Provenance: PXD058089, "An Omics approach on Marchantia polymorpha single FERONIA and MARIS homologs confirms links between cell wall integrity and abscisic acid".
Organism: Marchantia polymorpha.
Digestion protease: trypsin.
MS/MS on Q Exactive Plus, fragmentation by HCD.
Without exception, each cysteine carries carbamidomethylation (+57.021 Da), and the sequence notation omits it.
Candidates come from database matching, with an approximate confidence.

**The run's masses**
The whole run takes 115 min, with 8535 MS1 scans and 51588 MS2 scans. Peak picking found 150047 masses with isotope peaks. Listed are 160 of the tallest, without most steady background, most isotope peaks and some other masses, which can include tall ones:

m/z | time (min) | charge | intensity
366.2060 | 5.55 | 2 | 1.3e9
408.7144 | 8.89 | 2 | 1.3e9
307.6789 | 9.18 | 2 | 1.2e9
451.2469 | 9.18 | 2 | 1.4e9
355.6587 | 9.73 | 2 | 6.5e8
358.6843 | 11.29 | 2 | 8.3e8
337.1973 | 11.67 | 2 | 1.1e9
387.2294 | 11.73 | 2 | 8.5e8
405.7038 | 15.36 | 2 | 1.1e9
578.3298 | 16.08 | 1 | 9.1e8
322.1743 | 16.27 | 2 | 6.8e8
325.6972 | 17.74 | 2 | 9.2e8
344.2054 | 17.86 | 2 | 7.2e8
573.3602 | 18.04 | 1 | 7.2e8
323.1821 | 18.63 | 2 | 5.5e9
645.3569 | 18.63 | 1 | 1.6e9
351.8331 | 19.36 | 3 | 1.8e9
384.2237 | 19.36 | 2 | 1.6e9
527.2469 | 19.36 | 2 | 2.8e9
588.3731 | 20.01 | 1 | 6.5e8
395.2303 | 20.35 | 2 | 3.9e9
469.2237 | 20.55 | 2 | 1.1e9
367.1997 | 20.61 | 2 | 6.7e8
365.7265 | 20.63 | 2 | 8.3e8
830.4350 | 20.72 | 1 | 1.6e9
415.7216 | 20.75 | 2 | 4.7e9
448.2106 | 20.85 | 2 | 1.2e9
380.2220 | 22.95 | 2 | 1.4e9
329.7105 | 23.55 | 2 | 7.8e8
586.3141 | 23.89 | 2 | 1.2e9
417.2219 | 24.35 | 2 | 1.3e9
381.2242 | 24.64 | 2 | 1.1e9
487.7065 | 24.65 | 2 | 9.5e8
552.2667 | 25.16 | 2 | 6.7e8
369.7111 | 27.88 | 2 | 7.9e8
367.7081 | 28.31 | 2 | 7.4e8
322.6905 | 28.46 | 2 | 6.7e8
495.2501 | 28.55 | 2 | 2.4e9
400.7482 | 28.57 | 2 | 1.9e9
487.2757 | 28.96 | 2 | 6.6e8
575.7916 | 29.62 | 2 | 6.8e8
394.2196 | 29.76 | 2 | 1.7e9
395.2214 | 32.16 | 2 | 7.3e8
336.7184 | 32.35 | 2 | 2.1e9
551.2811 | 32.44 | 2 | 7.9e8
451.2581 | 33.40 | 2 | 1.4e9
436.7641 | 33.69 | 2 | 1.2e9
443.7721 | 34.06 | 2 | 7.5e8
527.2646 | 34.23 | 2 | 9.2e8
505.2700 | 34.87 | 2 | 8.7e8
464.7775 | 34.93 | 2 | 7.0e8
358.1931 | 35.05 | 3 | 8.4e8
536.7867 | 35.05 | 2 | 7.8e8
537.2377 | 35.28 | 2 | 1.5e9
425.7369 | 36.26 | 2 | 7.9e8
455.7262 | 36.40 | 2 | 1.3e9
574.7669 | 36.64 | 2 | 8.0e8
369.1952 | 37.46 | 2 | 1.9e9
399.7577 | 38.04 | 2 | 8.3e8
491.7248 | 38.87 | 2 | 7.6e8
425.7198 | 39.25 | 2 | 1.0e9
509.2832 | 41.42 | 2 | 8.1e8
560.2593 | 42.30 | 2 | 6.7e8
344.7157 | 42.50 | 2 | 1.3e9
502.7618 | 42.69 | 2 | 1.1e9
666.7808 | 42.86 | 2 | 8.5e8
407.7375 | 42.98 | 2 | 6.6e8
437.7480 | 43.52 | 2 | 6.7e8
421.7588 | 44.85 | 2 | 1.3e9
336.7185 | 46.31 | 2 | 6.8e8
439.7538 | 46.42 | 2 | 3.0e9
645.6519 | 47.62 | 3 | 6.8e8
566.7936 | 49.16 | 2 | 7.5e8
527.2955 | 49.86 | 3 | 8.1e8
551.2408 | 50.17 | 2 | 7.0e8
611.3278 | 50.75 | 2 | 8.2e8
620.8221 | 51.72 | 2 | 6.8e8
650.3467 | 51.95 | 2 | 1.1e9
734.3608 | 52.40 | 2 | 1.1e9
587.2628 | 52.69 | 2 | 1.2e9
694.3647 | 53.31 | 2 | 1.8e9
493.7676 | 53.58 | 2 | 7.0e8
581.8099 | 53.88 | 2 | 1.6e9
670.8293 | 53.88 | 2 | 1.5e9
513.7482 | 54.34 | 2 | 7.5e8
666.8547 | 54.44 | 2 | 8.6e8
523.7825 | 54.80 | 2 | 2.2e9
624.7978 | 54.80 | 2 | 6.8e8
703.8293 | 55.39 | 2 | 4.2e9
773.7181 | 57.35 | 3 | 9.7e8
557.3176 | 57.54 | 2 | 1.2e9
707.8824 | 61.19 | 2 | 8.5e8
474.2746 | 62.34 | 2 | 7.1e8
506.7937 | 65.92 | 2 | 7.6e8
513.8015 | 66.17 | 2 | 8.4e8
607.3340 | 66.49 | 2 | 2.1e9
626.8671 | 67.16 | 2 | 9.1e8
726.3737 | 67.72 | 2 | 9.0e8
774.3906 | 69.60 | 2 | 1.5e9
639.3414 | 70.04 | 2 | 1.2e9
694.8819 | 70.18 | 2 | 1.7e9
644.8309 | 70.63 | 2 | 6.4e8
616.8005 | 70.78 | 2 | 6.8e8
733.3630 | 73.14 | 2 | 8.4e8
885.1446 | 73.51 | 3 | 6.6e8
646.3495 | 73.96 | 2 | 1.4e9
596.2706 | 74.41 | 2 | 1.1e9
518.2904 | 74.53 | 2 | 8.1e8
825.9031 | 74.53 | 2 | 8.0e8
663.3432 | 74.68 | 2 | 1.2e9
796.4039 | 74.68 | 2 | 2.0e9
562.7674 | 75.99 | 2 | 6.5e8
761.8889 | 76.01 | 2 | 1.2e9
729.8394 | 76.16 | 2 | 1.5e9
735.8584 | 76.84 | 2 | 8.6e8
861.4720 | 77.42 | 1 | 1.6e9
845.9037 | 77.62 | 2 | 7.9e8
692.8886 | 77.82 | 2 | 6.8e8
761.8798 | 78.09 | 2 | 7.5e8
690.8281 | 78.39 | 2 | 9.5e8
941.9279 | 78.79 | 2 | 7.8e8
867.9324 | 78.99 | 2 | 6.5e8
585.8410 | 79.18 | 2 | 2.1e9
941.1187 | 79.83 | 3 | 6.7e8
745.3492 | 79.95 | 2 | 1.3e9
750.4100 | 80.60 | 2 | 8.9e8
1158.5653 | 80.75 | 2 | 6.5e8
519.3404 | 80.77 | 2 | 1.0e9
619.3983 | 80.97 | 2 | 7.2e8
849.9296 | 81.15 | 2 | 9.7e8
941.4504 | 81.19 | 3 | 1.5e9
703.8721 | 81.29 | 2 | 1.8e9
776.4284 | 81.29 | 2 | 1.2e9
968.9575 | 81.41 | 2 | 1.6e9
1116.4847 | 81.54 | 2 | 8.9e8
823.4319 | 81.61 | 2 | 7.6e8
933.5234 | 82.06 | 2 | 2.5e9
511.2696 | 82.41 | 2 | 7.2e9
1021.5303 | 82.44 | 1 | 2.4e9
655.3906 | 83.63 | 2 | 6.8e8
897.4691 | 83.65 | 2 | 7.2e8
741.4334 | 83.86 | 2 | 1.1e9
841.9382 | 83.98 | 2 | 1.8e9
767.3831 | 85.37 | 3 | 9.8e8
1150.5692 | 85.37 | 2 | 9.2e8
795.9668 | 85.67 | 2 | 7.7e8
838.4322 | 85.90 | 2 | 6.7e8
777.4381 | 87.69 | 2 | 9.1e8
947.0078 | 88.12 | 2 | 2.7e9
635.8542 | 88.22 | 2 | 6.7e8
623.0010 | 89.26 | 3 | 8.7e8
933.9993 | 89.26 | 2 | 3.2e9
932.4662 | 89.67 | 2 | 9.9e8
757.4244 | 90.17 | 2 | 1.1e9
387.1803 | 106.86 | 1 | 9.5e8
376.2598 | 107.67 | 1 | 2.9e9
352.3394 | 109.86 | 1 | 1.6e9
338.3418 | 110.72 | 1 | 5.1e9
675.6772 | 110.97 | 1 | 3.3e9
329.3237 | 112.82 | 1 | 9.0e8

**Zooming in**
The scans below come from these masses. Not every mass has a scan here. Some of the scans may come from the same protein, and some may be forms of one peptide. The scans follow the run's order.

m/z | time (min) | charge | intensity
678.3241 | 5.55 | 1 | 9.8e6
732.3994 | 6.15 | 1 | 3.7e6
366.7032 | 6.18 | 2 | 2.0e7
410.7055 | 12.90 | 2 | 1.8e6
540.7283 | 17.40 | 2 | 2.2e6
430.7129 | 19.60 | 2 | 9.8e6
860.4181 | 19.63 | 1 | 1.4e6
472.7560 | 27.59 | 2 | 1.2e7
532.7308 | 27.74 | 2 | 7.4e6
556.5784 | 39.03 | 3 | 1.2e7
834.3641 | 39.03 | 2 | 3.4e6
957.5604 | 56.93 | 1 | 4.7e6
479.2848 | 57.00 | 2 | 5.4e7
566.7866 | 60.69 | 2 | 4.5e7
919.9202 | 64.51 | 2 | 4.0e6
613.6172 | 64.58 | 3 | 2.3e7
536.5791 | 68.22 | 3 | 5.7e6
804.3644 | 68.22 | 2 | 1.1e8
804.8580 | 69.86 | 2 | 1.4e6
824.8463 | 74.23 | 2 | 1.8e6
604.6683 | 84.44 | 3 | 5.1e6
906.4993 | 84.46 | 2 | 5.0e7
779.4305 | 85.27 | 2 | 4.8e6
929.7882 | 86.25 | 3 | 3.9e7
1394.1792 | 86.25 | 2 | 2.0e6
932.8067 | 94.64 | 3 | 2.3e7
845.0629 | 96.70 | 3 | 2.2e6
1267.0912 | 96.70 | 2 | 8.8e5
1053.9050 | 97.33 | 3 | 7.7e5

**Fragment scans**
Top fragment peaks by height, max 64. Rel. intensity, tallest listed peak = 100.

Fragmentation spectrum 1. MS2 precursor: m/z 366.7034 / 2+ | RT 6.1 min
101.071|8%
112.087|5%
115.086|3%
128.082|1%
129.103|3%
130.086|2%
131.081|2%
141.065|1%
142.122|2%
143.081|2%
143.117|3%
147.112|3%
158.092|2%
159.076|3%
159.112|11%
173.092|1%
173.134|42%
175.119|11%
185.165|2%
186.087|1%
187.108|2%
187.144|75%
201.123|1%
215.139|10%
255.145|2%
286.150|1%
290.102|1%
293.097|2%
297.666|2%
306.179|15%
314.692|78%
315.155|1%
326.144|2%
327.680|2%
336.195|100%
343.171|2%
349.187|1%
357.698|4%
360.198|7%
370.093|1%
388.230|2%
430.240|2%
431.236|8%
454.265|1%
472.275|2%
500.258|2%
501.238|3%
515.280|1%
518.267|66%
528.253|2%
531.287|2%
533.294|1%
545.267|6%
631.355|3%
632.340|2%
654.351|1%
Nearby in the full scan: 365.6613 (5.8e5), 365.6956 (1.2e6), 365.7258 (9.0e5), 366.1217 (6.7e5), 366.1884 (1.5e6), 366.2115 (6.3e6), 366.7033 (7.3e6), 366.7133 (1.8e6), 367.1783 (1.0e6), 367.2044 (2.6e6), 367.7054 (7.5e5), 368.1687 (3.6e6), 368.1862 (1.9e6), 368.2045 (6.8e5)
Interpreted peaks: [(101.071, "Q immonium"), (112.087, "R-NH3 immonium"), (158.092, "y(1)-NH3"), (175.119, "y(1)"), (187.144, "a(2)"), (215.139, "b(2)"), (286.150, "y(2)-NH3"), (343.171, "y(3)-NH3"), (357.698, "precursor-H2O 2+"), (360.198, "y(3)"), (431.236, "y(4)"), (500.258, "y(5)-H2O"), (501.238, "y(5)-NH3"), (518.267, "y(5)"), (631.355, "y(6)")]
Sequences that fit:
1. TLSAGQR (95%)
Source protein: Uncharacterized protein (MARPO_4350s0001, A0A2R6VX91)

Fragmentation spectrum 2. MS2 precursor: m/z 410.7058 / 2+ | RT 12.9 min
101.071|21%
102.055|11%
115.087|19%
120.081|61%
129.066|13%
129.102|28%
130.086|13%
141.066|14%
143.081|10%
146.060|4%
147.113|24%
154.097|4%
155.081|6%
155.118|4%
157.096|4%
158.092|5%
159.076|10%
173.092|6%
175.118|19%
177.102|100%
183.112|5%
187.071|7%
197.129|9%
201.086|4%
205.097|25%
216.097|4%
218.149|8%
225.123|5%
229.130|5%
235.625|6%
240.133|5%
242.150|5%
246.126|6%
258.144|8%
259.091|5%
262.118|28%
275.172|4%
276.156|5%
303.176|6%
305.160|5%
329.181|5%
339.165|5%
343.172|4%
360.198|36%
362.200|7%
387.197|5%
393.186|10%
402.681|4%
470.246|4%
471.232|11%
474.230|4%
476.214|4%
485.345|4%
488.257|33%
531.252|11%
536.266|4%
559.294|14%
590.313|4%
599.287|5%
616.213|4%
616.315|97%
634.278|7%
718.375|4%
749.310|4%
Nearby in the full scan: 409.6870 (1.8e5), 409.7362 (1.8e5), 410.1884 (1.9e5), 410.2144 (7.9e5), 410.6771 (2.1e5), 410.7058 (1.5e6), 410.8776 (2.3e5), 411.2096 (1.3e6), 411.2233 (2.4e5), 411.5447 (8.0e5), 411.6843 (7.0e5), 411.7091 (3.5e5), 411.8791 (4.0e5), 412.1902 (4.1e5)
Interpreted peaks: [(101.071, "Q immonium"), (120.081, "F immonium"), (129.066, "int. GA"), (158.092, "y(1)-NH3"), (175.118, "y(1)"), (177.102, "a(2)"), (205.097, "b(2)"), (229.130, "y(2)-NH3"), (262.118, "b(3)"), (303.176, "y(3)"), (343.172, "y(4)-NH3"), (360.198, "y(4)"), (471.232, "y(5)-NH3"), (488.257, "y(5)"), (559.294, "y(6)"), (599.287, "y(7)-NH3"), (616.315, "y(7)")]
Sequences that fit:
1. GFGAQGGAR (99%)
Source protein: PII protein (AXG93_3233s1050, A0A176WE07)

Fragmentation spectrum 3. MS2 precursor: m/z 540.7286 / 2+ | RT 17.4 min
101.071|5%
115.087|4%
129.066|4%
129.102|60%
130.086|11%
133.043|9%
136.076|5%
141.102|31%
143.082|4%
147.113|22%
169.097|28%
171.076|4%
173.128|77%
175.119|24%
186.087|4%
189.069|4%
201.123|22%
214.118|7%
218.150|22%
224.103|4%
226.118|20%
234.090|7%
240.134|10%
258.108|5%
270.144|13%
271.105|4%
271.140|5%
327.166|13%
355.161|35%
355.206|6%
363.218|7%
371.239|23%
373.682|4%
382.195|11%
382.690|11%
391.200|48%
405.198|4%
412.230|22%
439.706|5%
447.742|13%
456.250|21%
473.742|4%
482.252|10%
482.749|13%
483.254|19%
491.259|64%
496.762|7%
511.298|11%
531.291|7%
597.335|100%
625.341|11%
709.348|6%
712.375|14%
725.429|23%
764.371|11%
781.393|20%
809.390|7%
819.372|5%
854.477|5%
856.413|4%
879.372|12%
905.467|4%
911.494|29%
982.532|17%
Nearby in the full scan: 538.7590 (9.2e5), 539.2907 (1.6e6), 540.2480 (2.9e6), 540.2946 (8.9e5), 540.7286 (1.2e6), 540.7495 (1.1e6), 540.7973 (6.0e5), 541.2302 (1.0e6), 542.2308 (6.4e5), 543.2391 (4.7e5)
Interpreted peaks: [(101.071, "Q immonium"), (129.102, "y(1)-H2O"), (130.086, "y(1)-NH3"), (133.043, "a(1)"), (136.076, "Y immonium"), (147.113, "y(1)"), (201.123, "y(2)-NH3"), (218.150, "y(2)"), (234.090, "a(2)"), (819.372, "y(6)")]
Sequences that fit:
1. CTQM[Oxidation]YYAK (90%)
Source protein: ThiC-associated domain-containing protein (AXG93_1278s1140, A0A176WS42)

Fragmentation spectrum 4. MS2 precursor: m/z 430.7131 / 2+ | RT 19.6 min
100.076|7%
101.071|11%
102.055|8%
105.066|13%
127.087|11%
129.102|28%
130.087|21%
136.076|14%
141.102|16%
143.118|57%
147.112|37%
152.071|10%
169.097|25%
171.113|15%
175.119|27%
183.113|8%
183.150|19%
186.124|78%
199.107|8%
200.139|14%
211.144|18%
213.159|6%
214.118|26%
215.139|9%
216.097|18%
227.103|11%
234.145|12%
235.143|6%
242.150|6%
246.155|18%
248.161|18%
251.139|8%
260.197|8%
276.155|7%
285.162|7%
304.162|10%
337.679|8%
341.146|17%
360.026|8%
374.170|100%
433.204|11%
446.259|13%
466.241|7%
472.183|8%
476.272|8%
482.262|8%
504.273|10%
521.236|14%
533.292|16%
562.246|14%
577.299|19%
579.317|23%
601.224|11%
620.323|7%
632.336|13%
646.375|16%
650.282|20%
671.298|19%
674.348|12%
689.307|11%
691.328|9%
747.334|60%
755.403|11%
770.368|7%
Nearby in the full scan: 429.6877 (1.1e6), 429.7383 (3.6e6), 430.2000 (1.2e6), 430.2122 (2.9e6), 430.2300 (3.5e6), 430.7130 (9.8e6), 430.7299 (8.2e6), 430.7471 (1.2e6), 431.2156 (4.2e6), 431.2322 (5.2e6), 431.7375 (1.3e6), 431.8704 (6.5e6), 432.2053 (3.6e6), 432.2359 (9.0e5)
Interpreted peaks: [(102.055, "E immonium"), (129.102, "y(1)-H2O"), (130.087, "y(1)-NH3"), (147.112, "y(1)"), (183.150, "a(2)"), (211.144, "b(2)"), (276.155, "y(2)"), (341.146, "int. PEN"), (374.170, "y(6) 2+"), (472.183, "int. PENM"), (521.236, "y(4)"), (601.224, "int. PENME"), (650.282, "y(5)"), (747.334, "y(6)")]
Sequences that fit:
1. IPENMEK (98%)
Source protein: ThiC-associated domain-containing protein (AXG93_1278s1140, A0A176WS42)

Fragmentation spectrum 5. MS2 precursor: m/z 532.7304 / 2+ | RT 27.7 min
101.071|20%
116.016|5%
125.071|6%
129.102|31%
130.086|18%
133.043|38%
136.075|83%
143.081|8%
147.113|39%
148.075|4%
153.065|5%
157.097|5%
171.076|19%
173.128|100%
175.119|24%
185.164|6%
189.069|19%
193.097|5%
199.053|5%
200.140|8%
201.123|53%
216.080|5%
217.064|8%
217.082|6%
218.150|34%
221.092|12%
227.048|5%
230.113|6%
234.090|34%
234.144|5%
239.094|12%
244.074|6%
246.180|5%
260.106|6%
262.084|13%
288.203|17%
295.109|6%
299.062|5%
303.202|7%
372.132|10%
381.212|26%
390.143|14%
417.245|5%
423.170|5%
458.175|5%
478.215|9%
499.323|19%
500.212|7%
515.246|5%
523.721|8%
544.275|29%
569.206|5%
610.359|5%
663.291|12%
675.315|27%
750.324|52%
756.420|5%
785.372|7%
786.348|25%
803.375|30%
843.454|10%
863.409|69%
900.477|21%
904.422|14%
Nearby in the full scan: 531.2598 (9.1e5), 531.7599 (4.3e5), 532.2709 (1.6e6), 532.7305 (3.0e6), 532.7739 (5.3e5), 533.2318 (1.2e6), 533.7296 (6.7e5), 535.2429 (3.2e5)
Relative to scan 3, this peptide measures about 16.00 Da lighter. Recurring here: that scan's y(1) and y(2). Moved by the same mass: that scan's y(6) to 803.375.
Interpreted peaks: [(101.071, "Q immonium"), (129.102, "y(1)-H2O"), (130.086, "y(1)-NH3"), (133.043, "a(1)"), (136.075, "Y immonium"), (147.113, "y(1)"), (200.140, "y(2)-H2O"), (201.123, "y(2)-NH3"), (218.150, "y(2)"), (230.113, "int. TQ"), (234.090, "a(2)"), (244.074, "b(2)-H2O"), (260.106, "int. QM"), (262.084, "b(2)"), (295.109, "int. MY"), (372.132, "b(3)-H2O"), (381.212, "y(3)"), (390.143, "b(3)"), (423.170, "int. QMY"), (458.175, "int. MYY"), (523.721, "precursor-H2O 2+"), (544.275, "y(4)"), (675.315, "y(5)"), (786.348, "y(6)-NH3"), (803.375, "y(6)"), (904.422, "y(7)")]
Sequences that fit:
1. CTQMYYAK (99%)
Source protein: ThiC-associated domain-containing protein (AXG93_1278s1140, A0A176WS42)

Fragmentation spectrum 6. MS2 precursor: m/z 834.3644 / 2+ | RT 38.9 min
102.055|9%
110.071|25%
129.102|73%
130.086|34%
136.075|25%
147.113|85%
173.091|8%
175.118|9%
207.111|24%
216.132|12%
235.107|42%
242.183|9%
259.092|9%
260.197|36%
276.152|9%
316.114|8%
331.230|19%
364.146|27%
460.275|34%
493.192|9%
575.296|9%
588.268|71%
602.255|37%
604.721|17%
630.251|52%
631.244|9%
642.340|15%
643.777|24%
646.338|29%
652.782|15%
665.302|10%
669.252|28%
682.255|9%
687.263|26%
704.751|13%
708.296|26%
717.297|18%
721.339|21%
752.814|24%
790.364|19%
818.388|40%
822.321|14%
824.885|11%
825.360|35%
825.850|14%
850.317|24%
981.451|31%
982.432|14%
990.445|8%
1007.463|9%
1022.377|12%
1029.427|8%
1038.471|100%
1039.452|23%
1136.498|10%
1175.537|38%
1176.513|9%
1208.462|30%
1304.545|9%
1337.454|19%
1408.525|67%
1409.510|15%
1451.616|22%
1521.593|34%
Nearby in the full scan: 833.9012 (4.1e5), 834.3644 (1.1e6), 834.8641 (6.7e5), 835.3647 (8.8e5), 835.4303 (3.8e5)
Interpreted peaks: [(102.055, "E immonium"), (110.071, "H immonium"), (129.102, "y(1)-H2O"), (130.086, "y(1)-NH3"), (136.075, "Y immonium"), (147.113, "y(1)"), (207.111, "a(2)"), (235.107, "b(2)"), (242.183, "y(2)-H2O"), (259.092, "int. EE"), (260.197, "y(2)"), (316.114, "int. ADE"), (331.230, "y(3)"), (364.146, "b(3)"), (460.275, "y(4)"), (493.192, "b(4)"), (575.296, "y(5)"), (588.268, "y(11) 2+"), (602.255, "a(5)"), (604.721, "b(11) 2+"), (630.251, "b(5)"), (643.777, "y(12)-H2O 2+"), (646.338, "y(6)"), (652.782, "y(12) 2+"), (669.252, "b(12) 2+"), (687.263, "b(6)"), (708.296, "y(13)-H2O 2+"), (818.388, "y(8)"), (825.360, "precursor-H2O 2+"), (825.850, "precursor-NH3 2+"), (981.451, "y(9)"), (1022.377, "b(9)"), (1038.471, "y(10)"), (1175.537, "y(11)"), (1208.462, "b(11)"), (1408.525, "b(13)"), (1521.593, "b(14)")]
Sequences that fit:
1. YAEEHGYGDADEAIK (99%)
Source protein: ThiC-associated domain-containing protein (AXG93_1278s1140, A0A176WS42)

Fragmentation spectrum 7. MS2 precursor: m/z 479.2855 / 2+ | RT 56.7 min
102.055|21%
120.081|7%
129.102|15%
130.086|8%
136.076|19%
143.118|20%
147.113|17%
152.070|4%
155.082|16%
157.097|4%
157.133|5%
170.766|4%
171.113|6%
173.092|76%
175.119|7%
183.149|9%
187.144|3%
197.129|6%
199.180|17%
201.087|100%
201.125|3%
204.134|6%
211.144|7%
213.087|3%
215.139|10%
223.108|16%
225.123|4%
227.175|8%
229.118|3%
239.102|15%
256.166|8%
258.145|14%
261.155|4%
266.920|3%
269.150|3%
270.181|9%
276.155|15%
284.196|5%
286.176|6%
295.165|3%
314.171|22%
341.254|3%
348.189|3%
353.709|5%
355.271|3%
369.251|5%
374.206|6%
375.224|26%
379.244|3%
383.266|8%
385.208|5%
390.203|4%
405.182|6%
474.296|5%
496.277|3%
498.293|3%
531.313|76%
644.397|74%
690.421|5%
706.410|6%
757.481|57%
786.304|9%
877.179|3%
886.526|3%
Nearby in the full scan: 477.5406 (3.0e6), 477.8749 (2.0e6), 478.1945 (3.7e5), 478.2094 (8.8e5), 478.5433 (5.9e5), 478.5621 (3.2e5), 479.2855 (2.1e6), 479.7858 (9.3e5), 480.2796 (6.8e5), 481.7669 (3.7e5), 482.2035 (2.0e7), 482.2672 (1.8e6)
Interpreted peaks: [(102.055, "E immonium"), (129.102, "y(1)-H2O"), (130.086, "y(1)-NH3"), (143.118, "int. LG-CO"), (147.113, "y(1)"), (157.097, "int. GV"), (171.113, "int. LG"), (173.092, "a(2)"), (199.180, "int. IL-CO"), (201.087, "b(2)"), (201.125, "int. VE-CO"), (227.175, "int. IL"), (229.118, "int. VE"), (256.166, "int. GVV"), (258.145, "y(2)-H2O"), (270.181, "int. LGV"), (276.155, "y(2)"), (284.196, "int. ILG"), (286.176, "a(3)"), (314.171, "b(3)"), (369.251, "int. LGVV"), (375.224, "y(3)"), (379.244, "y(7) 2+"), (383.266, "int. ILGV"), (385.208, "int. GVVE"), (474.296, "y(4)"), (531.313, "y(5)"), (644.397, "y(6)"), (757.481, "y(7)"), (886.526, "y(8)")]
Sequences that fit:
1. AEILGVVEK (99%)
Source protein: PII protein (AXG93_3233s1050, A0A176WE07)

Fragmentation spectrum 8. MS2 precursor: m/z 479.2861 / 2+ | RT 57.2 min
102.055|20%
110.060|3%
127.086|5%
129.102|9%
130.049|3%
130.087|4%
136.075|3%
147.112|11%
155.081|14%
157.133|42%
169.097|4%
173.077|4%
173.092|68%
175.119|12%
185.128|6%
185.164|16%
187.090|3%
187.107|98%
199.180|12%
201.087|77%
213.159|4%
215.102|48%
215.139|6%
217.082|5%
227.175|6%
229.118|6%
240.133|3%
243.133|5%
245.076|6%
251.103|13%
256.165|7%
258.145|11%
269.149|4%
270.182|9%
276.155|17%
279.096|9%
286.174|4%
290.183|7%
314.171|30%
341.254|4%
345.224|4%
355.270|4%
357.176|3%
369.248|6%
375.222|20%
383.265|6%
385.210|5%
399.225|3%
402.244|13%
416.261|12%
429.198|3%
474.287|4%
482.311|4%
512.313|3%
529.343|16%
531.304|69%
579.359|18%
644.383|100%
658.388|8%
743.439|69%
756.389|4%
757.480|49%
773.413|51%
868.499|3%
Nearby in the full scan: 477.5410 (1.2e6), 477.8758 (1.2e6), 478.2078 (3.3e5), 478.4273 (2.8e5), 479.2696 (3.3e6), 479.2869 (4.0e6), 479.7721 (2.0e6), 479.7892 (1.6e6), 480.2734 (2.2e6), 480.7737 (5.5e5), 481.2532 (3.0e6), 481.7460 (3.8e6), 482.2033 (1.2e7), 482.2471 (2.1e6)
Same precursor as scan 7. Recurring here: scan 7's b(2), b(3), y(1), y(2), y(3), y(4) and y(7).
Interpreted peaks: [(102.055, "E immonium"), (129.102, "y(1)-H2O"), (130.087, "y(1)-NH3"), (147.112, "y(1)"), (173.092, "a(2)"), (201.087, "b(2)"), (256.165, "int. GVV"), (258.145, "y(2)-H2O"), (270.182, "int. LGV"), (276.155, "y(2)"), (286.174, "a(3)"), (314.171, "b(3)"), (369.248, "int. LGVV"), (375.222, "y(3)"), (383.265, "int. ILGV"), (385.210, "int. GVVE"), (474.287, "y(4)"), (757.480, "y(7)")]
Sequences that fit:
1. AEILGVVEK (99%)
Source protein: PII protein (AXG93_3233s1050, A0A176WE07)

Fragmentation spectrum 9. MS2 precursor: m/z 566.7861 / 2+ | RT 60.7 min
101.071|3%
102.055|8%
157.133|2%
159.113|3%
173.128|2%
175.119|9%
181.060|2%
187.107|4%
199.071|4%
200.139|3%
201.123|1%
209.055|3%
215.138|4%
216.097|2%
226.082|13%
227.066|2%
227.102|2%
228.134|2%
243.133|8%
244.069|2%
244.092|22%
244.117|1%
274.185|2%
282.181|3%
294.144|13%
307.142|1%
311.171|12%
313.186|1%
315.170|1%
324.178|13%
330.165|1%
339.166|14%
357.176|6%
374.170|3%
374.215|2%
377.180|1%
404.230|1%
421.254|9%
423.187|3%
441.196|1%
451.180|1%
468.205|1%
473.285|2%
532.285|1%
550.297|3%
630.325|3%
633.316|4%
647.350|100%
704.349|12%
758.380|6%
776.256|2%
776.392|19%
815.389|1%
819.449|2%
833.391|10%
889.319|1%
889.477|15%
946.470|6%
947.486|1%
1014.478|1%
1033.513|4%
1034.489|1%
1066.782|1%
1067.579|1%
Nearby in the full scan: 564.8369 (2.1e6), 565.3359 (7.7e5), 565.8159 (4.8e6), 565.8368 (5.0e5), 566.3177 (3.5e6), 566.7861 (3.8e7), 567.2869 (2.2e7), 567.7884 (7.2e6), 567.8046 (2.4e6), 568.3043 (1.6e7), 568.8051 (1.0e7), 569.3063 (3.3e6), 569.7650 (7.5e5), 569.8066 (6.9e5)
Interpreted peaks: [(102.055, "a(1)"), (175.119, "y(1)"), (200.139, "int. NL-CO"), (215.138, "int. LE-CO"), (216.097, "a(2)"), (226.082, "b(2)-H2O"), (227.066, "b(2)-NH3"), (227.102, "int. EP"), (228.134, "int. NL"), (243.133, "int. LE"), (244.092, "b(2)"), (274.185, "y(2)"), (315.170, "y(5)-H2O 2+"), (324.178, "y(5) 2+"), (339.166, "b(3)-H2O"), (357.176, "b(3)"), (374.170, "int. PEF"), (404.230, "y(3)-NH3"), (421.254, "y(3)"), (468.205, "b(4)-H2O"), (532.285, "y(4)-H2O"), (550.297, "y(4)"), (630.325, "y(5)-NH3"), (647.350, "y(5)"), (758.380, "y(6)-H2O"), (776.392, "y(6)"), (889.477, "y(7)")]
Sequences that fit:
1. ENLEPEFVR (99%)
Source protein: ThiC-associated domain-containing protein (AXG93_1278s1140, A0A176WS42)
Another precursor seems to contribute: VSLEACVQAR, 2+, precursor 566.79. Ions: b(2) 187.107, y(3) 374.215, y(4) 473.285, y(5) 633.316, y(6) 704.349, y(7) 833.391, y(8) 946.470, y(9) 1033.513

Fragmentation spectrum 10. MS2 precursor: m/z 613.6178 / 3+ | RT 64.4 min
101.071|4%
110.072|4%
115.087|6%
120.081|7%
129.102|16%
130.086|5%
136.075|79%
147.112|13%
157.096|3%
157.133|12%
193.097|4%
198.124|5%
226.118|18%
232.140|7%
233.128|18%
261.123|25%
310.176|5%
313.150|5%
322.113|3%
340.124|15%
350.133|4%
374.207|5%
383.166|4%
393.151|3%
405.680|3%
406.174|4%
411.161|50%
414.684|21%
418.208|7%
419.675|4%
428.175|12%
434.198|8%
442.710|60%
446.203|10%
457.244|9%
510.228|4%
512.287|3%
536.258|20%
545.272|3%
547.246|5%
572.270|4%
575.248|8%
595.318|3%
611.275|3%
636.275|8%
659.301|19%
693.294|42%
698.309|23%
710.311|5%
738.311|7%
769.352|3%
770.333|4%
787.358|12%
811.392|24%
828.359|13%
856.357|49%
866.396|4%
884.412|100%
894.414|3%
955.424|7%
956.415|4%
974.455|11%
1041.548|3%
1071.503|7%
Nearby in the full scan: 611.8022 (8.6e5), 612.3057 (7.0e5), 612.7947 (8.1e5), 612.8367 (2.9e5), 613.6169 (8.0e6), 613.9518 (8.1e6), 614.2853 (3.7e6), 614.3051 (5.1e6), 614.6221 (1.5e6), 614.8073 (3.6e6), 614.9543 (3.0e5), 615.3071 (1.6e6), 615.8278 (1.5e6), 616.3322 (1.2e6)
Interpreted peaks: [(101.071, "Q immonium"), (110.072, "H immonium"), (120.081, "F immonium"), (129.102, "y(1)-H2O"), (130.086, "y(1)-NH3"), (136.075, "Y immonium"), (147.112, "y(1)"), (198.124, "int. PQ-CO"), (226.118, "int. PQ"), (310.176, "y(2)"), (313.150, "int. PQS"), (322.113, "b(3)-H2O"), (340.124, "b(3)"), (350.133, "int. SDF"), (383.166, "a(4)"), (393.151, "b(4)-H2O"), (411.161, "b(4)"), (419.675, "b(9)-H2O 2+"), (428.175, "int. PQSD"), (434.198, "y(7)-NH3 2+"), (442.710, "y(7) 2+"), (446.203, "int. PGAGY"), (457.244, "y(3)"), (545.272, "int. PGAGYV"), (572.270, "y(4)"), (575.248, "int. PQSDF"), (636.275, "b(7)"), (659.301, "y(5)"), (693.294, "b(8)"), (738.311, "int. PQSDFY"), (769.352, "y(6)-H2O"), (770.333, "y(6)-NH3"), (787.358, "y(6)"), (828.359, "a(9)"), (856.357, "b(9)"), (866.396, "y(7)-H2O"), (884.412, "y(7)"), (955.424, "b(10)")]
Sequences that fit:
1. DSHAPGAGYVPQSDFYK (99%)
Source protein: PII protein (AXG93_3233s1050, A0A176WE07)
Another precursor seems to contribute: GVPYISTYDGR, 2+, precursor 614.30. Ions: b(2) 157.096, y(2) 232.140, y(4) 510.228, y(5) 611.275, y(6) 698.309, y(7) 811.392, y(8) 974.455, y(9) 1071.503

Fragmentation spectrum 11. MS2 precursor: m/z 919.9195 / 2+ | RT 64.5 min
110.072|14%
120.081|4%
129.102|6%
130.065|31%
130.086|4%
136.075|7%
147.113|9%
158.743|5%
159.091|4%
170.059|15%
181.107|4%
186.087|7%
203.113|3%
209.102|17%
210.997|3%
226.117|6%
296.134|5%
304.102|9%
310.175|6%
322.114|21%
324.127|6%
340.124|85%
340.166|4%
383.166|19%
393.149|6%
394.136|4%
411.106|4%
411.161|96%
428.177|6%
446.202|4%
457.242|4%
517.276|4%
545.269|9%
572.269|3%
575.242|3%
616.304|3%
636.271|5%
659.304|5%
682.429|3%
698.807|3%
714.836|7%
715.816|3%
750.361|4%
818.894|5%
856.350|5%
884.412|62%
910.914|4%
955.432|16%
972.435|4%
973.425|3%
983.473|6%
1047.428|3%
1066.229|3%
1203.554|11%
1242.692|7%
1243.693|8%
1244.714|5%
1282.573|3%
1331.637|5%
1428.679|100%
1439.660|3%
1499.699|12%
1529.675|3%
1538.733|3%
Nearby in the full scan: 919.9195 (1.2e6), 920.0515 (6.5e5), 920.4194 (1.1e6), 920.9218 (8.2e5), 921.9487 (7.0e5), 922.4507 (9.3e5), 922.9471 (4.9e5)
Same neutral mass as scan 10, in a different charge state and at about the same time. The peaks in common include that scan's b(9), b(10), y(1), y(2), y(3), y(4), y(5) and y(7).
Interpreted peaks: [(110.072, "H immonium"), (120.081, "F immonium"), (129.102, "y(1)-H2O"), (130.086, "y(1)-NH3"), (136.075, "Y immonium"), (147.113, "y(1)"), (181.107, "int. HA-CO"), (186.087, "int. GAG"), (209.102, "int. HA"), (226.117, "int. PQ"), (296.134, "int. SHA"), (310.175, "y(2)"), (322.114, "b(3)-H2O"), (340.124, "b(3)"), (383.166, "a(4)"), (393.149, "b(4)-H2O"), (411.161, "b(4)"), (428.177, "int. PQSD"), (446.202, "int. PGAGY"), (457.242, "y(3)"), (545.269, "int. PGAGYV"), (572.269, "y(4)"), (575.242, "int. PQSDF"), (636.271, "b(7)"), (659.304, "y(5)"), (714.836, "y(13) 2+"), (750.361, "y(14) 2+"), (818.894, "y(15) 2+"), (856.350, "b(9)"), (884.412, "y(7)"), (910.914, "precursor-H2O 2+"), (955.432, "b(10)"), (983.473, "y(8)"), (1203.554, "y(10)"), (1331.637, "y(12)"), (1428.679, "y(13)"), (1499.699, "y(14)"), (1529.675, "b(15)")]
Sequences that fit:
1. DSHAPGAGYVPQSDFYK (99%)
Source protein: PII protein (AXG93_3233s1050, A0A176WE07)

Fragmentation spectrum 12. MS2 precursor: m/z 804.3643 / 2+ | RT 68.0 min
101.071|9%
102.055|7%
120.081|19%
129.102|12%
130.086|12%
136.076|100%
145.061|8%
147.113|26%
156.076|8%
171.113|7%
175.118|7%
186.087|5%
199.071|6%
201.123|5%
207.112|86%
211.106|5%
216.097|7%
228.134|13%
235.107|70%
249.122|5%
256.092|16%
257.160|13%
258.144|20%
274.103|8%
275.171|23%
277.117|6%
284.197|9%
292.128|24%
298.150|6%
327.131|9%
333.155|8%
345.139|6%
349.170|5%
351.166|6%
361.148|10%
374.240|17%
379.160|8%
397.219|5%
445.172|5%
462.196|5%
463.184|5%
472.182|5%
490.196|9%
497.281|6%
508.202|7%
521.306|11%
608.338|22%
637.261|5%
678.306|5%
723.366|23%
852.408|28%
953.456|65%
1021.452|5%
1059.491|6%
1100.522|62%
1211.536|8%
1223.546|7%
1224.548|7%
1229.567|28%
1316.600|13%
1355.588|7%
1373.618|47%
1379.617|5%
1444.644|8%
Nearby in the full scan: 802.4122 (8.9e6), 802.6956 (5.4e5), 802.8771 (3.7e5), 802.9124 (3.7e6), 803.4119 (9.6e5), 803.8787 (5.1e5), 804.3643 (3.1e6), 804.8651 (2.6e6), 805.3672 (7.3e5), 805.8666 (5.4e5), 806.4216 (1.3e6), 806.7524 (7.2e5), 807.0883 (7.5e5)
Interpreted peaks: [(101.071, "Q immonium"), (102.055, "E immonium"), (120.081, "F immonium"), (129.102, "y(1)-H2O"), (130.086, "y(1)-NH3"), (136.076, "Y immonium"), (145.061, "int. GS"), (147.113, "y(1)"), (207.112, "a(2)"), (216.097, "int. AGS"), (228.134, "int. VQ"), (235.107, "b(2)"), (249.122, "int. FT"), (256.092, "int. GSE-H2O"), (257.160, "y(2)-H2O"), (258.144, "y(2)-NH3"), (274.103, "int. GSE"), (275.171, "y(2)"), (277.117, "int. EF"), (292.128, "b(3)"), (345.139, "int. AGSE"), (351.166, "a(4)"), (361.148, "b(4)-H2O"), (374.240, "y(3)"), (379.160, "b(4)"), (490.196, "b(5)-H2O"), (508.202, "b(5)"), (521.306, "y(4)"), (608.338, "y(5)"), (637.261, "b(6)-H2O"), (678.306, "y(12)-H2O 2+"), (723.366, "y(6)"), (852.408, "y(7)"), (953.456, "y(8)"), (1100.522, "y(9)"), (1229.567, "y(10)"), (1316.600, "y(11)"), (1373.618, "y(12)"), (1444.644, "y(13)")]
Sequences that fit:
1. YAGSEFTEDSFVQK (99%)
Source protein: PII protein (AXG93_3233s1050, A0A176WE07)

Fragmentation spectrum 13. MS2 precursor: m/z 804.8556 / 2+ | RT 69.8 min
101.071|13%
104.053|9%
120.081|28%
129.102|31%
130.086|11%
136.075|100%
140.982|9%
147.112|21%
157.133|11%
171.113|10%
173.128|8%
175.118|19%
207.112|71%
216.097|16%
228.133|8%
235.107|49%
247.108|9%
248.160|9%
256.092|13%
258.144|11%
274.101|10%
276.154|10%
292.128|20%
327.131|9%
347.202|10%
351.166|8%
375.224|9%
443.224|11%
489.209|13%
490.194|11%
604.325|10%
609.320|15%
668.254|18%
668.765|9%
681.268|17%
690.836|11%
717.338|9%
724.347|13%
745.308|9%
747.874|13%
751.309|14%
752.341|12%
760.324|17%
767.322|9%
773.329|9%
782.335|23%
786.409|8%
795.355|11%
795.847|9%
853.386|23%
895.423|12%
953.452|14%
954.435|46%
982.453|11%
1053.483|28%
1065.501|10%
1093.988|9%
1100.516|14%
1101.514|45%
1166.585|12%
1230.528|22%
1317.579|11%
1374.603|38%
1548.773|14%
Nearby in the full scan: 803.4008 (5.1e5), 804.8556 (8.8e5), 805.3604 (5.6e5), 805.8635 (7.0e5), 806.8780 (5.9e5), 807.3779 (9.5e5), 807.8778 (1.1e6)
Against scan 12, this peptide measures about 0.98 Da heavier. Recurring here: that scan's b(2), b(3) and y(1). Moved by the same mass: that scan's y(2) to 276.154, y(3) to 375.224, y(5) to 609.320, y(6) to 724.347, y(7) to 853.386.
Interpreted peaks: [(120.081, "F immonium"), (129.102, "y(1)-H2O"), (130.086, "y(1)-NH3"), (136.075, "Y immonium"), (147.112, "y(1)"), (207.112, "a(2)"), (216.097, "int. AGS"), (235.107, "b(2)"), (256.092, "int. GSE-H2O"), (258.144, "y(2)-H2O"), (274.101, "int. GSE"), (276.154, "y(2)"), (292.128, "b(3)"), (375.224, "y(3)"), (490.194, "b(5)-H2O"), (609.320, "y(5)"), (724.347, "y(6)"), (795.847, "precursor-H2O 2+"), (853.386, "y(7)"), (954.435, "y(8)"), (1101.514, "y(9)"), (1317.579, "y(11)"), (1374.603, "y(12)")]
Sequences that fit:
1. YAGSEFTEDSFVQ[Deamidated]K (99%)
Source protein: PII protein (AXG93_3233s1050, A0A176WE07)

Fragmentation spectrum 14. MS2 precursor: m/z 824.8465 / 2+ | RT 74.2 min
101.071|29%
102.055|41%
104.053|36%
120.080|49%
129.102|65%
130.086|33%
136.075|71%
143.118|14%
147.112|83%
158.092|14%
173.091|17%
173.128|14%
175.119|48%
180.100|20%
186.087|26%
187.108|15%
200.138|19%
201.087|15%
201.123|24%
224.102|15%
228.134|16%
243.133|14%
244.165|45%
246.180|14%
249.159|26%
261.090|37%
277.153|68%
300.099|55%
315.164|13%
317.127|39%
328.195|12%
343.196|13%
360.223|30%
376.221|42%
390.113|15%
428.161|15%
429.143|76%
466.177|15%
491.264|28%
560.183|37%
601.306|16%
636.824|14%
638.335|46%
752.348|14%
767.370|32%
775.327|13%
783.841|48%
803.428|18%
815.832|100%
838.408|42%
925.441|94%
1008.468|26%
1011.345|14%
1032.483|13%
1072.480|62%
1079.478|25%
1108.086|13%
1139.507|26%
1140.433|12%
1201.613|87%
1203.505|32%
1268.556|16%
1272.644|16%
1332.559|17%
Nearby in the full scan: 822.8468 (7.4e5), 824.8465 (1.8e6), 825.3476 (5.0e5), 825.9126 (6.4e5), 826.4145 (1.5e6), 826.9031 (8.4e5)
Interpreted peaks: [(101.071, "a(1)"), (102.055, "E immonium"), (104.053, "M immonium"), (120.080, "F immonium"), (129.102, "y(1)-H2O"), (130.086, "y(1)-NH3"), (147.112, "y(1)"), (158.092, "a(2)"), (173.091, "int. AE-CO"), (186.087, "b(2)"), (201.087, "int. AE"), (246.180, "y(2)"), (261.090, "int. ME"), (300.099, "b(3)-NH3"), (317.127, "b(3)"), (343.196, "y(3)-NH3"), (360.223, "y(3)"), (428.161, "b(4)-H2O"), (429.143, "b(4)-NH3"), (491.264, "y(4)"), (560.183, "b(5)-NH3"), (638.335, "y(5)"), (767.370, "y(6)"), (815.832, "precursor-H2O 2+"), (838.408, "y(7)"), (925.441, "y(8)"), (1011.345, "b(9)"), (1072.480, "y(9)"), (1203.505, "y(10)"), (1268.556, "y(11)-CH4SO"), (1332.559, "y(11)")]
Sequences that fit:
1. QGMEMM[Oxidation]SAEFMNVK (99%)
Source protein: ThiC-associated domain-containing protein (AXG93_1278s1140, A0A176WS42)

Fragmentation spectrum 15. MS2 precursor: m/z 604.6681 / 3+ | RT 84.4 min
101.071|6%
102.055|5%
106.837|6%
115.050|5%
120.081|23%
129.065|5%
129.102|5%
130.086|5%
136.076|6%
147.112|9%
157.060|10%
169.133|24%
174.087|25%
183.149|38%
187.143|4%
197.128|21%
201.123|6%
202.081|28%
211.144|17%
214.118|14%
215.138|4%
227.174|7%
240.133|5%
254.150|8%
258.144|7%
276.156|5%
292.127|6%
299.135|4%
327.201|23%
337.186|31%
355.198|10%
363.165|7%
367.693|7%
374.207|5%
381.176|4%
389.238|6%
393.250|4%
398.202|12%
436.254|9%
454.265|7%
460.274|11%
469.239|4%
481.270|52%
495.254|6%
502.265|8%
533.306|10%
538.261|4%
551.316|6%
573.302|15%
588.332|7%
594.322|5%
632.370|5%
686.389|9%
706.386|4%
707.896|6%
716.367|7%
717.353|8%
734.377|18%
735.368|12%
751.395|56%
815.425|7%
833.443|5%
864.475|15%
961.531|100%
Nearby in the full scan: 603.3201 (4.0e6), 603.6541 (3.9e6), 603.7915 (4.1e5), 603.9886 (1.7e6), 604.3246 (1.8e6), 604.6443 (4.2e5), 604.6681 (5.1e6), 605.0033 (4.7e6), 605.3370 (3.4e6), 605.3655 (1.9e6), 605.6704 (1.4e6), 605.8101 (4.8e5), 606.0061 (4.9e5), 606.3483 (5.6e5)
Interpreted peaks: [(101.071, "Q immonium"), (102.055, "E immonium"), (129.102, "y(1)-H2O"), (130.086, "y(1)-NH3"), (136.076, "Y immonium"), (147.112, "y(1)"), (169.133, "int. PV-CO"), (174.087, "a(2)"), (183.149, "int. PI-CO"), (197.128, "int. PV"), (201.123, "int. TV"), (202.081, "b(2)"), (211.144, "int. PI"), (254.150, "int. PVG"), (258.144, "y(2)-H2O"), (276.156, "y(2)"), (292.127, "int. YQ"), (299.135, "b(3)"), (355.198, "int. PVGT"), (363.165, "int. YQA"), (367.693, "y(6)-NH3 2+"), (374.207, "int. PIY"), (381.176, "b(4)-NH3"), (389.238, "y(3)"), (393.250, "int. PVPV"), (398.202, "b(4)"), (454.265, "int. PVGTV"), (460.274, "y(4)"), (481.270, "y(8) 2+"), (495.254, "b(5)"), (502.265, "int. PIYQ"), (551.316, "int. PVPVGT"), (573.302, "int. PIYQA"), (588.332, "y(5)"), (594.322, "b(6)"), (686.389, "int. PIYQAL"), (707.896, "y(13) 2+"), (734.377, "b(8)-H2O"), (735.368, "b(8)-NH3"), (751.395, "y(6)"), (833.443, "b(9)-H2O"), (864.475, "y(7)"), (961.531, "y(8)")]
Sequences that fit:
1. NSPVPVGTVPIYQALEK (99%)
Source protein: ThiC-associated domain-containing protein (AXG93_1278s1140, A0A176WS42)

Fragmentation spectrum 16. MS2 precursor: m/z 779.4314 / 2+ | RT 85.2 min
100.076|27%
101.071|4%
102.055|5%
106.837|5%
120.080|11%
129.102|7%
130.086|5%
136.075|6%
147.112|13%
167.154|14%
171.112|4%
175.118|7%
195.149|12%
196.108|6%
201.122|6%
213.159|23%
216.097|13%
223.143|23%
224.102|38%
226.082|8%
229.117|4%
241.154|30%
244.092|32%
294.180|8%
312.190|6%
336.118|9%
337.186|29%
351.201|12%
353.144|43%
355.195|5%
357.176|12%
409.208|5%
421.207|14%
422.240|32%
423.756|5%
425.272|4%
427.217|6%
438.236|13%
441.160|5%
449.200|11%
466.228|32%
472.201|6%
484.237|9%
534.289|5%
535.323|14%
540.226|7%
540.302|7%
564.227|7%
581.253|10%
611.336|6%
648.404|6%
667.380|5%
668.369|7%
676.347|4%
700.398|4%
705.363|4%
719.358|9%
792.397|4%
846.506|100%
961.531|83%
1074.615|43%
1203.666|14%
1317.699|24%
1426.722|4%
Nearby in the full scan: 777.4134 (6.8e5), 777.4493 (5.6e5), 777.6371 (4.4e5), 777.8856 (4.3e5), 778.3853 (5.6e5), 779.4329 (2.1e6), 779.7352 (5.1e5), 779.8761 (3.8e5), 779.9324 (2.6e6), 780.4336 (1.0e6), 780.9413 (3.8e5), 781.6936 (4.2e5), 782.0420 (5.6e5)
Interpreted peaks: none
Sequences that fit: no reliable match

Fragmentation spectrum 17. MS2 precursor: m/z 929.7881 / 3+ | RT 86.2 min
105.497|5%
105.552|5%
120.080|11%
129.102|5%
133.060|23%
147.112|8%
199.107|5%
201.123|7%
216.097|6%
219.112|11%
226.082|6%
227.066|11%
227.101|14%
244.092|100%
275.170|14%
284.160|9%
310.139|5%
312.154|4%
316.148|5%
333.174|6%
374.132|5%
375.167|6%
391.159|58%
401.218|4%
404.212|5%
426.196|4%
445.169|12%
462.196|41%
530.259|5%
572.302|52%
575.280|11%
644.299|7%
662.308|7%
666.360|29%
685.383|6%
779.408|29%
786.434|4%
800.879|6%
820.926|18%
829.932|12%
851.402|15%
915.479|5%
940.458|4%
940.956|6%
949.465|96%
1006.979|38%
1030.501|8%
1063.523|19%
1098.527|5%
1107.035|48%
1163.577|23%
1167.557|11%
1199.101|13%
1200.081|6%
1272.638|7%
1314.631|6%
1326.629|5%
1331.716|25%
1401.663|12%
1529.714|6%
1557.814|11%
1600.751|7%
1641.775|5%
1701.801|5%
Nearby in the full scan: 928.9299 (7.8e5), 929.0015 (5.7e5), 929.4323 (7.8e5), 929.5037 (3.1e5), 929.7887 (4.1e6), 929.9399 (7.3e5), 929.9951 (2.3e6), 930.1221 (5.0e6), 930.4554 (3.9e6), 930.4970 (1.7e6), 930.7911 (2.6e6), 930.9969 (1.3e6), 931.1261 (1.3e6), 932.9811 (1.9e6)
Interpreted peaks: [(120.080, "F immonium"), (129.102, "y(1)-H2O"), (147.112, "y(1)"), (201.123, "y(2)-NH3"), (216.097, "a(2)"), (219.112, "int. FA"), (226.082, "b(2)-H2O"), (227.066, "b(2)-NH3"), (244.092, "b(2)"), (275.170, "y(3)"), (312.154, "int. DPV"), (316.148, "int. SLD"), (374.132, "b(3)-NH3"), (391.159, "b(3)"), (404.212, "y(4)"), (426.196, "int. PAEGA"), (445.169, "b(4)-NH3"), (462.196, "b(4)"), (572.302, "y(6)"), (575.280, "b(5)"), (644.299, "b(6)-H2O"), (662.308, "b(6)"), (685.383, "y(7)"), (786.434, "y(8)"), (800.879, "y(15) 2+"), (851.402, "y(16) 2+"), (915.479, "y(9)"), (940.458, "y(18)-H2O 2+"), (940.956, "y(18)-NH3 2+"), (949.465, "y(18) 2+"), (1006.979, "y(19) 2+"), (1030.501, "y(10)"), (1063.523, "y(20) 2+"), (1098.527, "y(21)-NH3 2+"), (1107.035, "y(21) 2+"), (1163.577, "y(22) 2+"), (1167.557, "y(11)"), (1199.101, "y(23) 2+"), (1272.638, "y(24) 2+"), (1314.631, "y(12)"), (1401.663, "y(13)"), (1529.714, "y(14)"), (1600.751, "y(15)"), (1701.801, "y(16)")]
Sequences that fit:
1. DQFALSLDPVTAQSFHDETLPAEGAK (99%)
Source protein: ThiC-associated domain-containing protein (AXG93_1278s1140, A0A176WS42)

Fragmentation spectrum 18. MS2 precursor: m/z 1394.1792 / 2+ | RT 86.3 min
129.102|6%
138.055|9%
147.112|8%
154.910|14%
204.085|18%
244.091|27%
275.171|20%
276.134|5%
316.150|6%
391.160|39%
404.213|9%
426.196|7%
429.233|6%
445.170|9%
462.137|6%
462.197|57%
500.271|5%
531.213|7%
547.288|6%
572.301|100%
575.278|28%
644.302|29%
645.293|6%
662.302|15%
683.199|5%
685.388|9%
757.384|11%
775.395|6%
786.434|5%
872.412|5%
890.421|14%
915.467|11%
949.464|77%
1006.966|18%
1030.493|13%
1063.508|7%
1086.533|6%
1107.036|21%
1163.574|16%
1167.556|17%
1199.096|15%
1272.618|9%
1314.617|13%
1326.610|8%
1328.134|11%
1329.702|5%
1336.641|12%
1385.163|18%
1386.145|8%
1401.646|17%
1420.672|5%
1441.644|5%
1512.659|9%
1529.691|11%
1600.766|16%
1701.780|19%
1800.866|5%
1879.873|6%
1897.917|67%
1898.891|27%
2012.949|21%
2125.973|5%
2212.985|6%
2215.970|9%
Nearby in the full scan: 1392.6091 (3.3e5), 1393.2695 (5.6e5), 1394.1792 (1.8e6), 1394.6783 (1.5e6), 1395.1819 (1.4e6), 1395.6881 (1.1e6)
Same neutral mass as scan 17, at another charge and at about the same time. Shared peaks include that scan's y(16), y(18) 2+, y(19) 2+, y(20) 2+, y(21) 2+, y(22) 2+, y(23) 2+ and y(24) 2+.
Interpreted peaks: [(129.102, "y(1)-H2O"), (147.112, "y(1)"), (244.091, "b(2)"), (275.171, "y(3)"), (276.134, "int. QF"), (316.150, "int. SLD"), (391.160, "b(3)"), (404.213, "y(4)"), (426.196, "int. PAEGA"), (429.233, "int. LSLD"), (445.170, "b(4)-NH3"), (462.197, "b(4)"), (547.288, "a(5)"), (572.301, "y(6)"), (575.278, "b(5)"), (644.302, "b(6)-H2O"), (645.293, "b(6)-NH3"), (662.302, "b(6)"), (685.388, "y(7)"), (757.384, "b(7)-H2O"), (775.395, "b(7)"), (786.434, "y(8)"), (872.412, "b(8)-H2O"), (890.421, "b(8)"), (915.467, "y(9)"), (949.464, "y(18) 2+"), (1006.966, "y(19) 2+"), (1030.493, "y(10)"), (1063.508, "y(20) 2+"), (1086.533, "b(10)"), (1107.036, "y(21) 2+"), (1163.574, "y(22) 2+"), (1167.556, "y(11)"), (1199.096, "y(23) 2+"), (1272.618, "y(24) 2+"), (1314.617, "y(12)"), (1328.134, "y(25)-NH3 2+"), (1336.641, "y(25) 2+"), (1385.163, "precursor-H2O 2+"), (1401.646, "y(13)"), (1512.659, "y(14)-NH3"), (1529.691, "y(14)"), (1600.766, "y(15)"), (1701.780, "y(16)"), (1800.866, "y(17)"), (1879.873, "y(18)-H2O"), (1897.917, "y(18)"), (2012.949, "y(19)")]
Sequences that fit:
1. DQFALSLDPVTAQSFHDETLPAEGAK (99%)
Source protein: ThiC-associated domain-containing protein (AXG93_1278s1140, A0A176WS42)

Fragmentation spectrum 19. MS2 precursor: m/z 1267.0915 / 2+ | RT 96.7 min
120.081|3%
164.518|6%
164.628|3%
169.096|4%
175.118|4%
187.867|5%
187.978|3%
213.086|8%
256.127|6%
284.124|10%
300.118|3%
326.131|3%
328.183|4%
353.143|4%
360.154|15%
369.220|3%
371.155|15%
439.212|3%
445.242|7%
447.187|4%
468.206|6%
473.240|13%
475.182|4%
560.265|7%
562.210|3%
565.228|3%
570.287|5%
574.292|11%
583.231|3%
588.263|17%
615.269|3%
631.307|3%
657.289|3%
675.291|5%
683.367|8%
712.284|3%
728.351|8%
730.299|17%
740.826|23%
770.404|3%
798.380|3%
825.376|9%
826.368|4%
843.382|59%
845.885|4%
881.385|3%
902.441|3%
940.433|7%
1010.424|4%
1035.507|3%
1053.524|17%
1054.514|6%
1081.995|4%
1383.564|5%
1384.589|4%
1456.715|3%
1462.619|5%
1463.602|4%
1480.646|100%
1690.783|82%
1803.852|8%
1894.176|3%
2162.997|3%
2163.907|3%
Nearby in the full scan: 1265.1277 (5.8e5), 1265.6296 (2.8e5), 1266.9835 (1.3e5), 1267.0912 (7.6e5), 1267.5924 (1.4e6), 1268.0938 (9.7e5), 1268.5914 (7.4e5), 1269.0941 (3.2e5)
Interpreted peaks: [(120.081, "F immonium"), (169.096, "int. PA"), (175.118, "y(1)"), (213.086, "b(2)"), (256.127, "a(3)"), (284.124, "b(3)"), (300.118, "int. SPD"), (353.143, "b(4)-H2O"), (360.154, "int. PDF"), (371.155, "b(4)"), (447.187, "int. SPDF"), (468.206, "b(5)"), (473.240, "int. PDFL"), (565.228, "b(6)-H2O"), (570.287, "int. PDFLP"), (574.292, "y(5)"), (583.231, "b(6)"), (615.269, "int. PASPDF"), (712.284, "b(7)-H2O"), (730.299, "b(7)"), (740.826, "y(12) 2+"), (825.376, "b(8)-H2O"), (843.382, "b(8)"), (845.885, "y(14) 2+"), (881.385, "y(7)"), (902.441, "y(15) 2+"), (940.433, "b(9)"), (1010.424, "y(8)"), (1035.507, "b(10)-H2O"), (1053.524, "b(10)"), (1081.995, "y(18) 2+"), (1462.619, "y(12)-H2O"), (1463.602, "y(12)-NH3"), (1480.646, "y(12)"), (1690.783, "y(14)"), (1803.852, "y(15)"), (2162.997, "y(18)")]
Sequences that fit:
1. DPASPDFLPIPPFEECFPNSTR (98%)
Source protein: ThiC-associated domain-containing protein (AXG93_1278s1140, A0A176WS42)

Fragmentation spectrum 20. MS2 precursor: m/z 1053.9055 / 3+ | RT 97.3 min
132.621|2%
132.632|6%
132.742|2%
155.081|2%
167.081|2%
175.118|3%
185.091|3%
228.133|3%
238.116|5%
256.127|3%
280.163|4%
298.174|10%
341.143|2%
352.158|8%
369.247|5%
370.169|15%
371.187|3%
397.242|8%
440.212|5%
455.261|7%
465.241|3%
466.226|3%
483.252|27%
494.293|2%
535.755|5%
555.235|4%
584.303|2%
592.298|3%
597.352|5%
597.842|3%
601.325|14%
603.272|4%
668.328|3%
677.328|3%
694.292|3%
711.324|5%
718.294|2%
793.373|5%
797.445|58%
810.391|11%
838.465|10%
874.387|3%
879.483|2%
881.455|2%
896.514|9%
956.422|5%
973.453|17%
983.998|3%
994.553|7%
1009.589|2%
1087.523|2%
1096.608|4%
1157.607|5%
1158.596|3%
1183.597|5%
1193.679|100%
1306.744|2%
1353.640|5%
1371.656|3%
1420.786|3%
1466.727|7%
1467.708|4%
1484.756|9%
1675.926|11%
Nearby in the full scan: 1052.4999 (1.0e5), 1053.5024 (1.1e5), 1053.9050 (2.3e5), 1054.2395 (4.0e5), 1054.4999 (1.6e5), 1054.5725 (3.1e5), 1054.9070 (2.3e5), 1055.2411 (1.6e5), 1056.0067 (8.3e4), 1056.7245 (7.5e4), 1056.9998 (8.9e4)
Interpreted peaks: [(155.081, "int. PG"), (167.081, "int. PS-H2O"), (175.118, "y(1)"), (185.091, "int. PS"), (228.133, "int. NI"), (238.116, "int. PGT-H2O"), (256.127, "int. PGT"), (280.163, "int. SLP-H2O"), (298.174, "int. SLP"), (341.143, "int. PEN"), (370.169, "int. PGTN"), (371.187, "b(4)"), (397.242, "int. PSLV"), (440.212, "int. PENV"), (483.252, "int. PGTNI"), (494.293, "int. PSLVP"), (584.303, "y(5)-NH3"), (601.325, "y(5)"), (603.272, "int. PENVY"), (694.292, "b(7)-NH3"), (711.324, "b(7)"), (793.373, "b(8)-NH3"), (797.445, "y(7)"), (810.391, "b(8)"), (838.465, "y(16) 2+"), (879.483, "y(8)-NH3"), (896.514, "y(8)"), (956.422, "b(9)-NH3"), (973.453, "b(9)"), (1009.589, "y(9)"), (1183.597, "b(11)"), (1193.679, "y(11)"), (1371.656, "b(13)"), (1466.727, "b(14)-H2O"), (1467.708, "b(14)-NH3"), (1484.756, "b(14)"), (1675.926, "y(16)")]
Sequences that fit:
1. VGVDPENVYPITSLPGTNIPSLVPVPSIER (90%)
Source protein: Phospholipid/glycerol acyltransferase domain-containing protein (Mp_3g20640, A0AAF6B2Z8)

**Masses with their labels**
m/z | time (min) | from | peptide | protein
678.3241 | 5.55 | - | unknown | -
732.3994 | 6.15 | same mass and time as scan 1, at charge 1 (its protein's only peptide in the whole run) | TLSAGQR | Uncharacterized protein (A0A2R6VX91) (rests on one peptide)
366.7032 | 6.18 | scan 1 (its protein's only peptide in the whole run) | TLSAGQR | Uncharacterized protein (A0A2R6VX91) (rests on one peptide)
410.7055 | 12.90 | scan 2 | GFGAQGGAR | PII protein (A0A176WE07)
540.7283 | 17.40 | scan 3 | CTQM[Oxidation]YYAK | ThiC-associated domain-containing protein (A0A176WS42)
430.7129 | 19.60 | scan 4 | IPENMEK | ThiC-associated domain-containing protein (A0A176WS42)
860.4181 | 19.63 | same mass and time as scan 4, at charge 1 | IPENMEK | ThiC-associated domain-containing protein (A0A176WS42)
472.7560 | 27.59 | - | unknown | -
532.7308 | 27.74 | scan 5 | CTQMYYAK | ThiC-associated domain-containing protein (A0A176WS42)
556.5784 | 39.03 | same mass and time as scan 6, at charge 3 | YAEEHGYGDADEAIK | ThiC-associated domain-containing protein (A0A176WS42)
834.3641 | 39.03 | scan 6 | YAEEHGYGDADEAIK | ThiC-associated domain-containing protein (A0A176WS42)
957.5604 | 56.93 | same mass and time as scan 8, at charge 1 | AEILGVVEK | PII protein (A0A176WE07)
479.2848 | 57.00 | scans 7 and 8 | AEILGVVEK | PII protein (A0A176WE07)
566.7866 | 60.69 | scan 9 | ENLEPEFVR | ThiC-associated domain-containing protein (A0A176WS42)
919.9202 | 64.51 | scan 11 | DSHAPGAGYVPQSDFYK | PII protein (A0A176WE07)
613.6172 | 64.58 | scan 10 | DSHAPGAGYVPQSDFYK | PII protein (A0A176WE07)
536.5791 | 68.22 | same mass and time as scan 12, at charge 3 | YAGSEFTEDSFVQK | PII protein (A0A176WE07)
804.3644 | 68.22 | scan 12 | YAGSEFTEDSFVQK | PII protein (A0A176WE07)
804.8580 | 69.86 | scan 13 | YAGSEFTEDSFVQ[Deamidated]K | PII protein (A0A176WE07)
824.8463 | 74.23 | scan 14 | QGMEMM[Oxidation]SAEFMNVK | ThiC-associated domain-containing protein (A0A176WS42)
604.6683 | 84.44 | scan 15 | NSPVPVGTVPIYQALEK | ThiC-associated domain-containing protein (A0A176WS42)
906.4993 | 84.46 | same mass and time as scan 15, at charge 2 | NSPVPVGTVPIYQALEK | ThiC-associated domain-containing protein (A0A176WS42)
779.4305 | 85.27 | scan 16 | unknown | -
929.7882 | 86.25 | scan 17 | DQFALSLDPVTAQSFHDETLPAEGAK | ThiC-associated domain-containing protein (A0A176WS42)
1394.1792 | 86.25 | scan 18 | DQFALSLDPVTAQSFHDETLPAEGAK | ThiC-associated domain-containing protein (A0A176WS42)
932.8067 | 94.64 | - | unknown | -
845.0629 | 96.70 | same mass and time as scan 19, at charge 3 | DPASPDFLPIPPFEECFPNSTR | ThiC-associated domain-containing protein (A0A176WS42)
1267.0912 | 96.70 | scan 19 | DPASPDFLPIPPFEECFPNSTR | ThiC-associated domain-containing protein (A0A176WS42)
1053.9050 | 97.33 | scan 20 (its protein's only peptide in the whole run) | VGVDPENVYPITSLPGTNIPSLVPVPSIER | Phospholipid/glycerol acyltransferase domain-containing protein (A0AAF6B2Z8) (rests on one peptide)

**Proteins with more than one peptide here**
- Scans 2, 7, 8, 10, 11, 12 and 13: 4 peptides of PII protein (AXG93_3233s1050, A0A176WE07). These scans cover residues 81-97, 160-168, 171-184 and 245-253 of its 253 residues.
- Scans 3, 4, 5, 6, 9, 14, 15, 17, 18 and 19: 8 peptides of ThiC-associated domain-containing protein (AXG93_1278s1140, A0A176WS42). These scans cover residues 77-98, 164-171, 186-194, 276-292, 433-439, 541-566 and 590-618 of its 651 residues.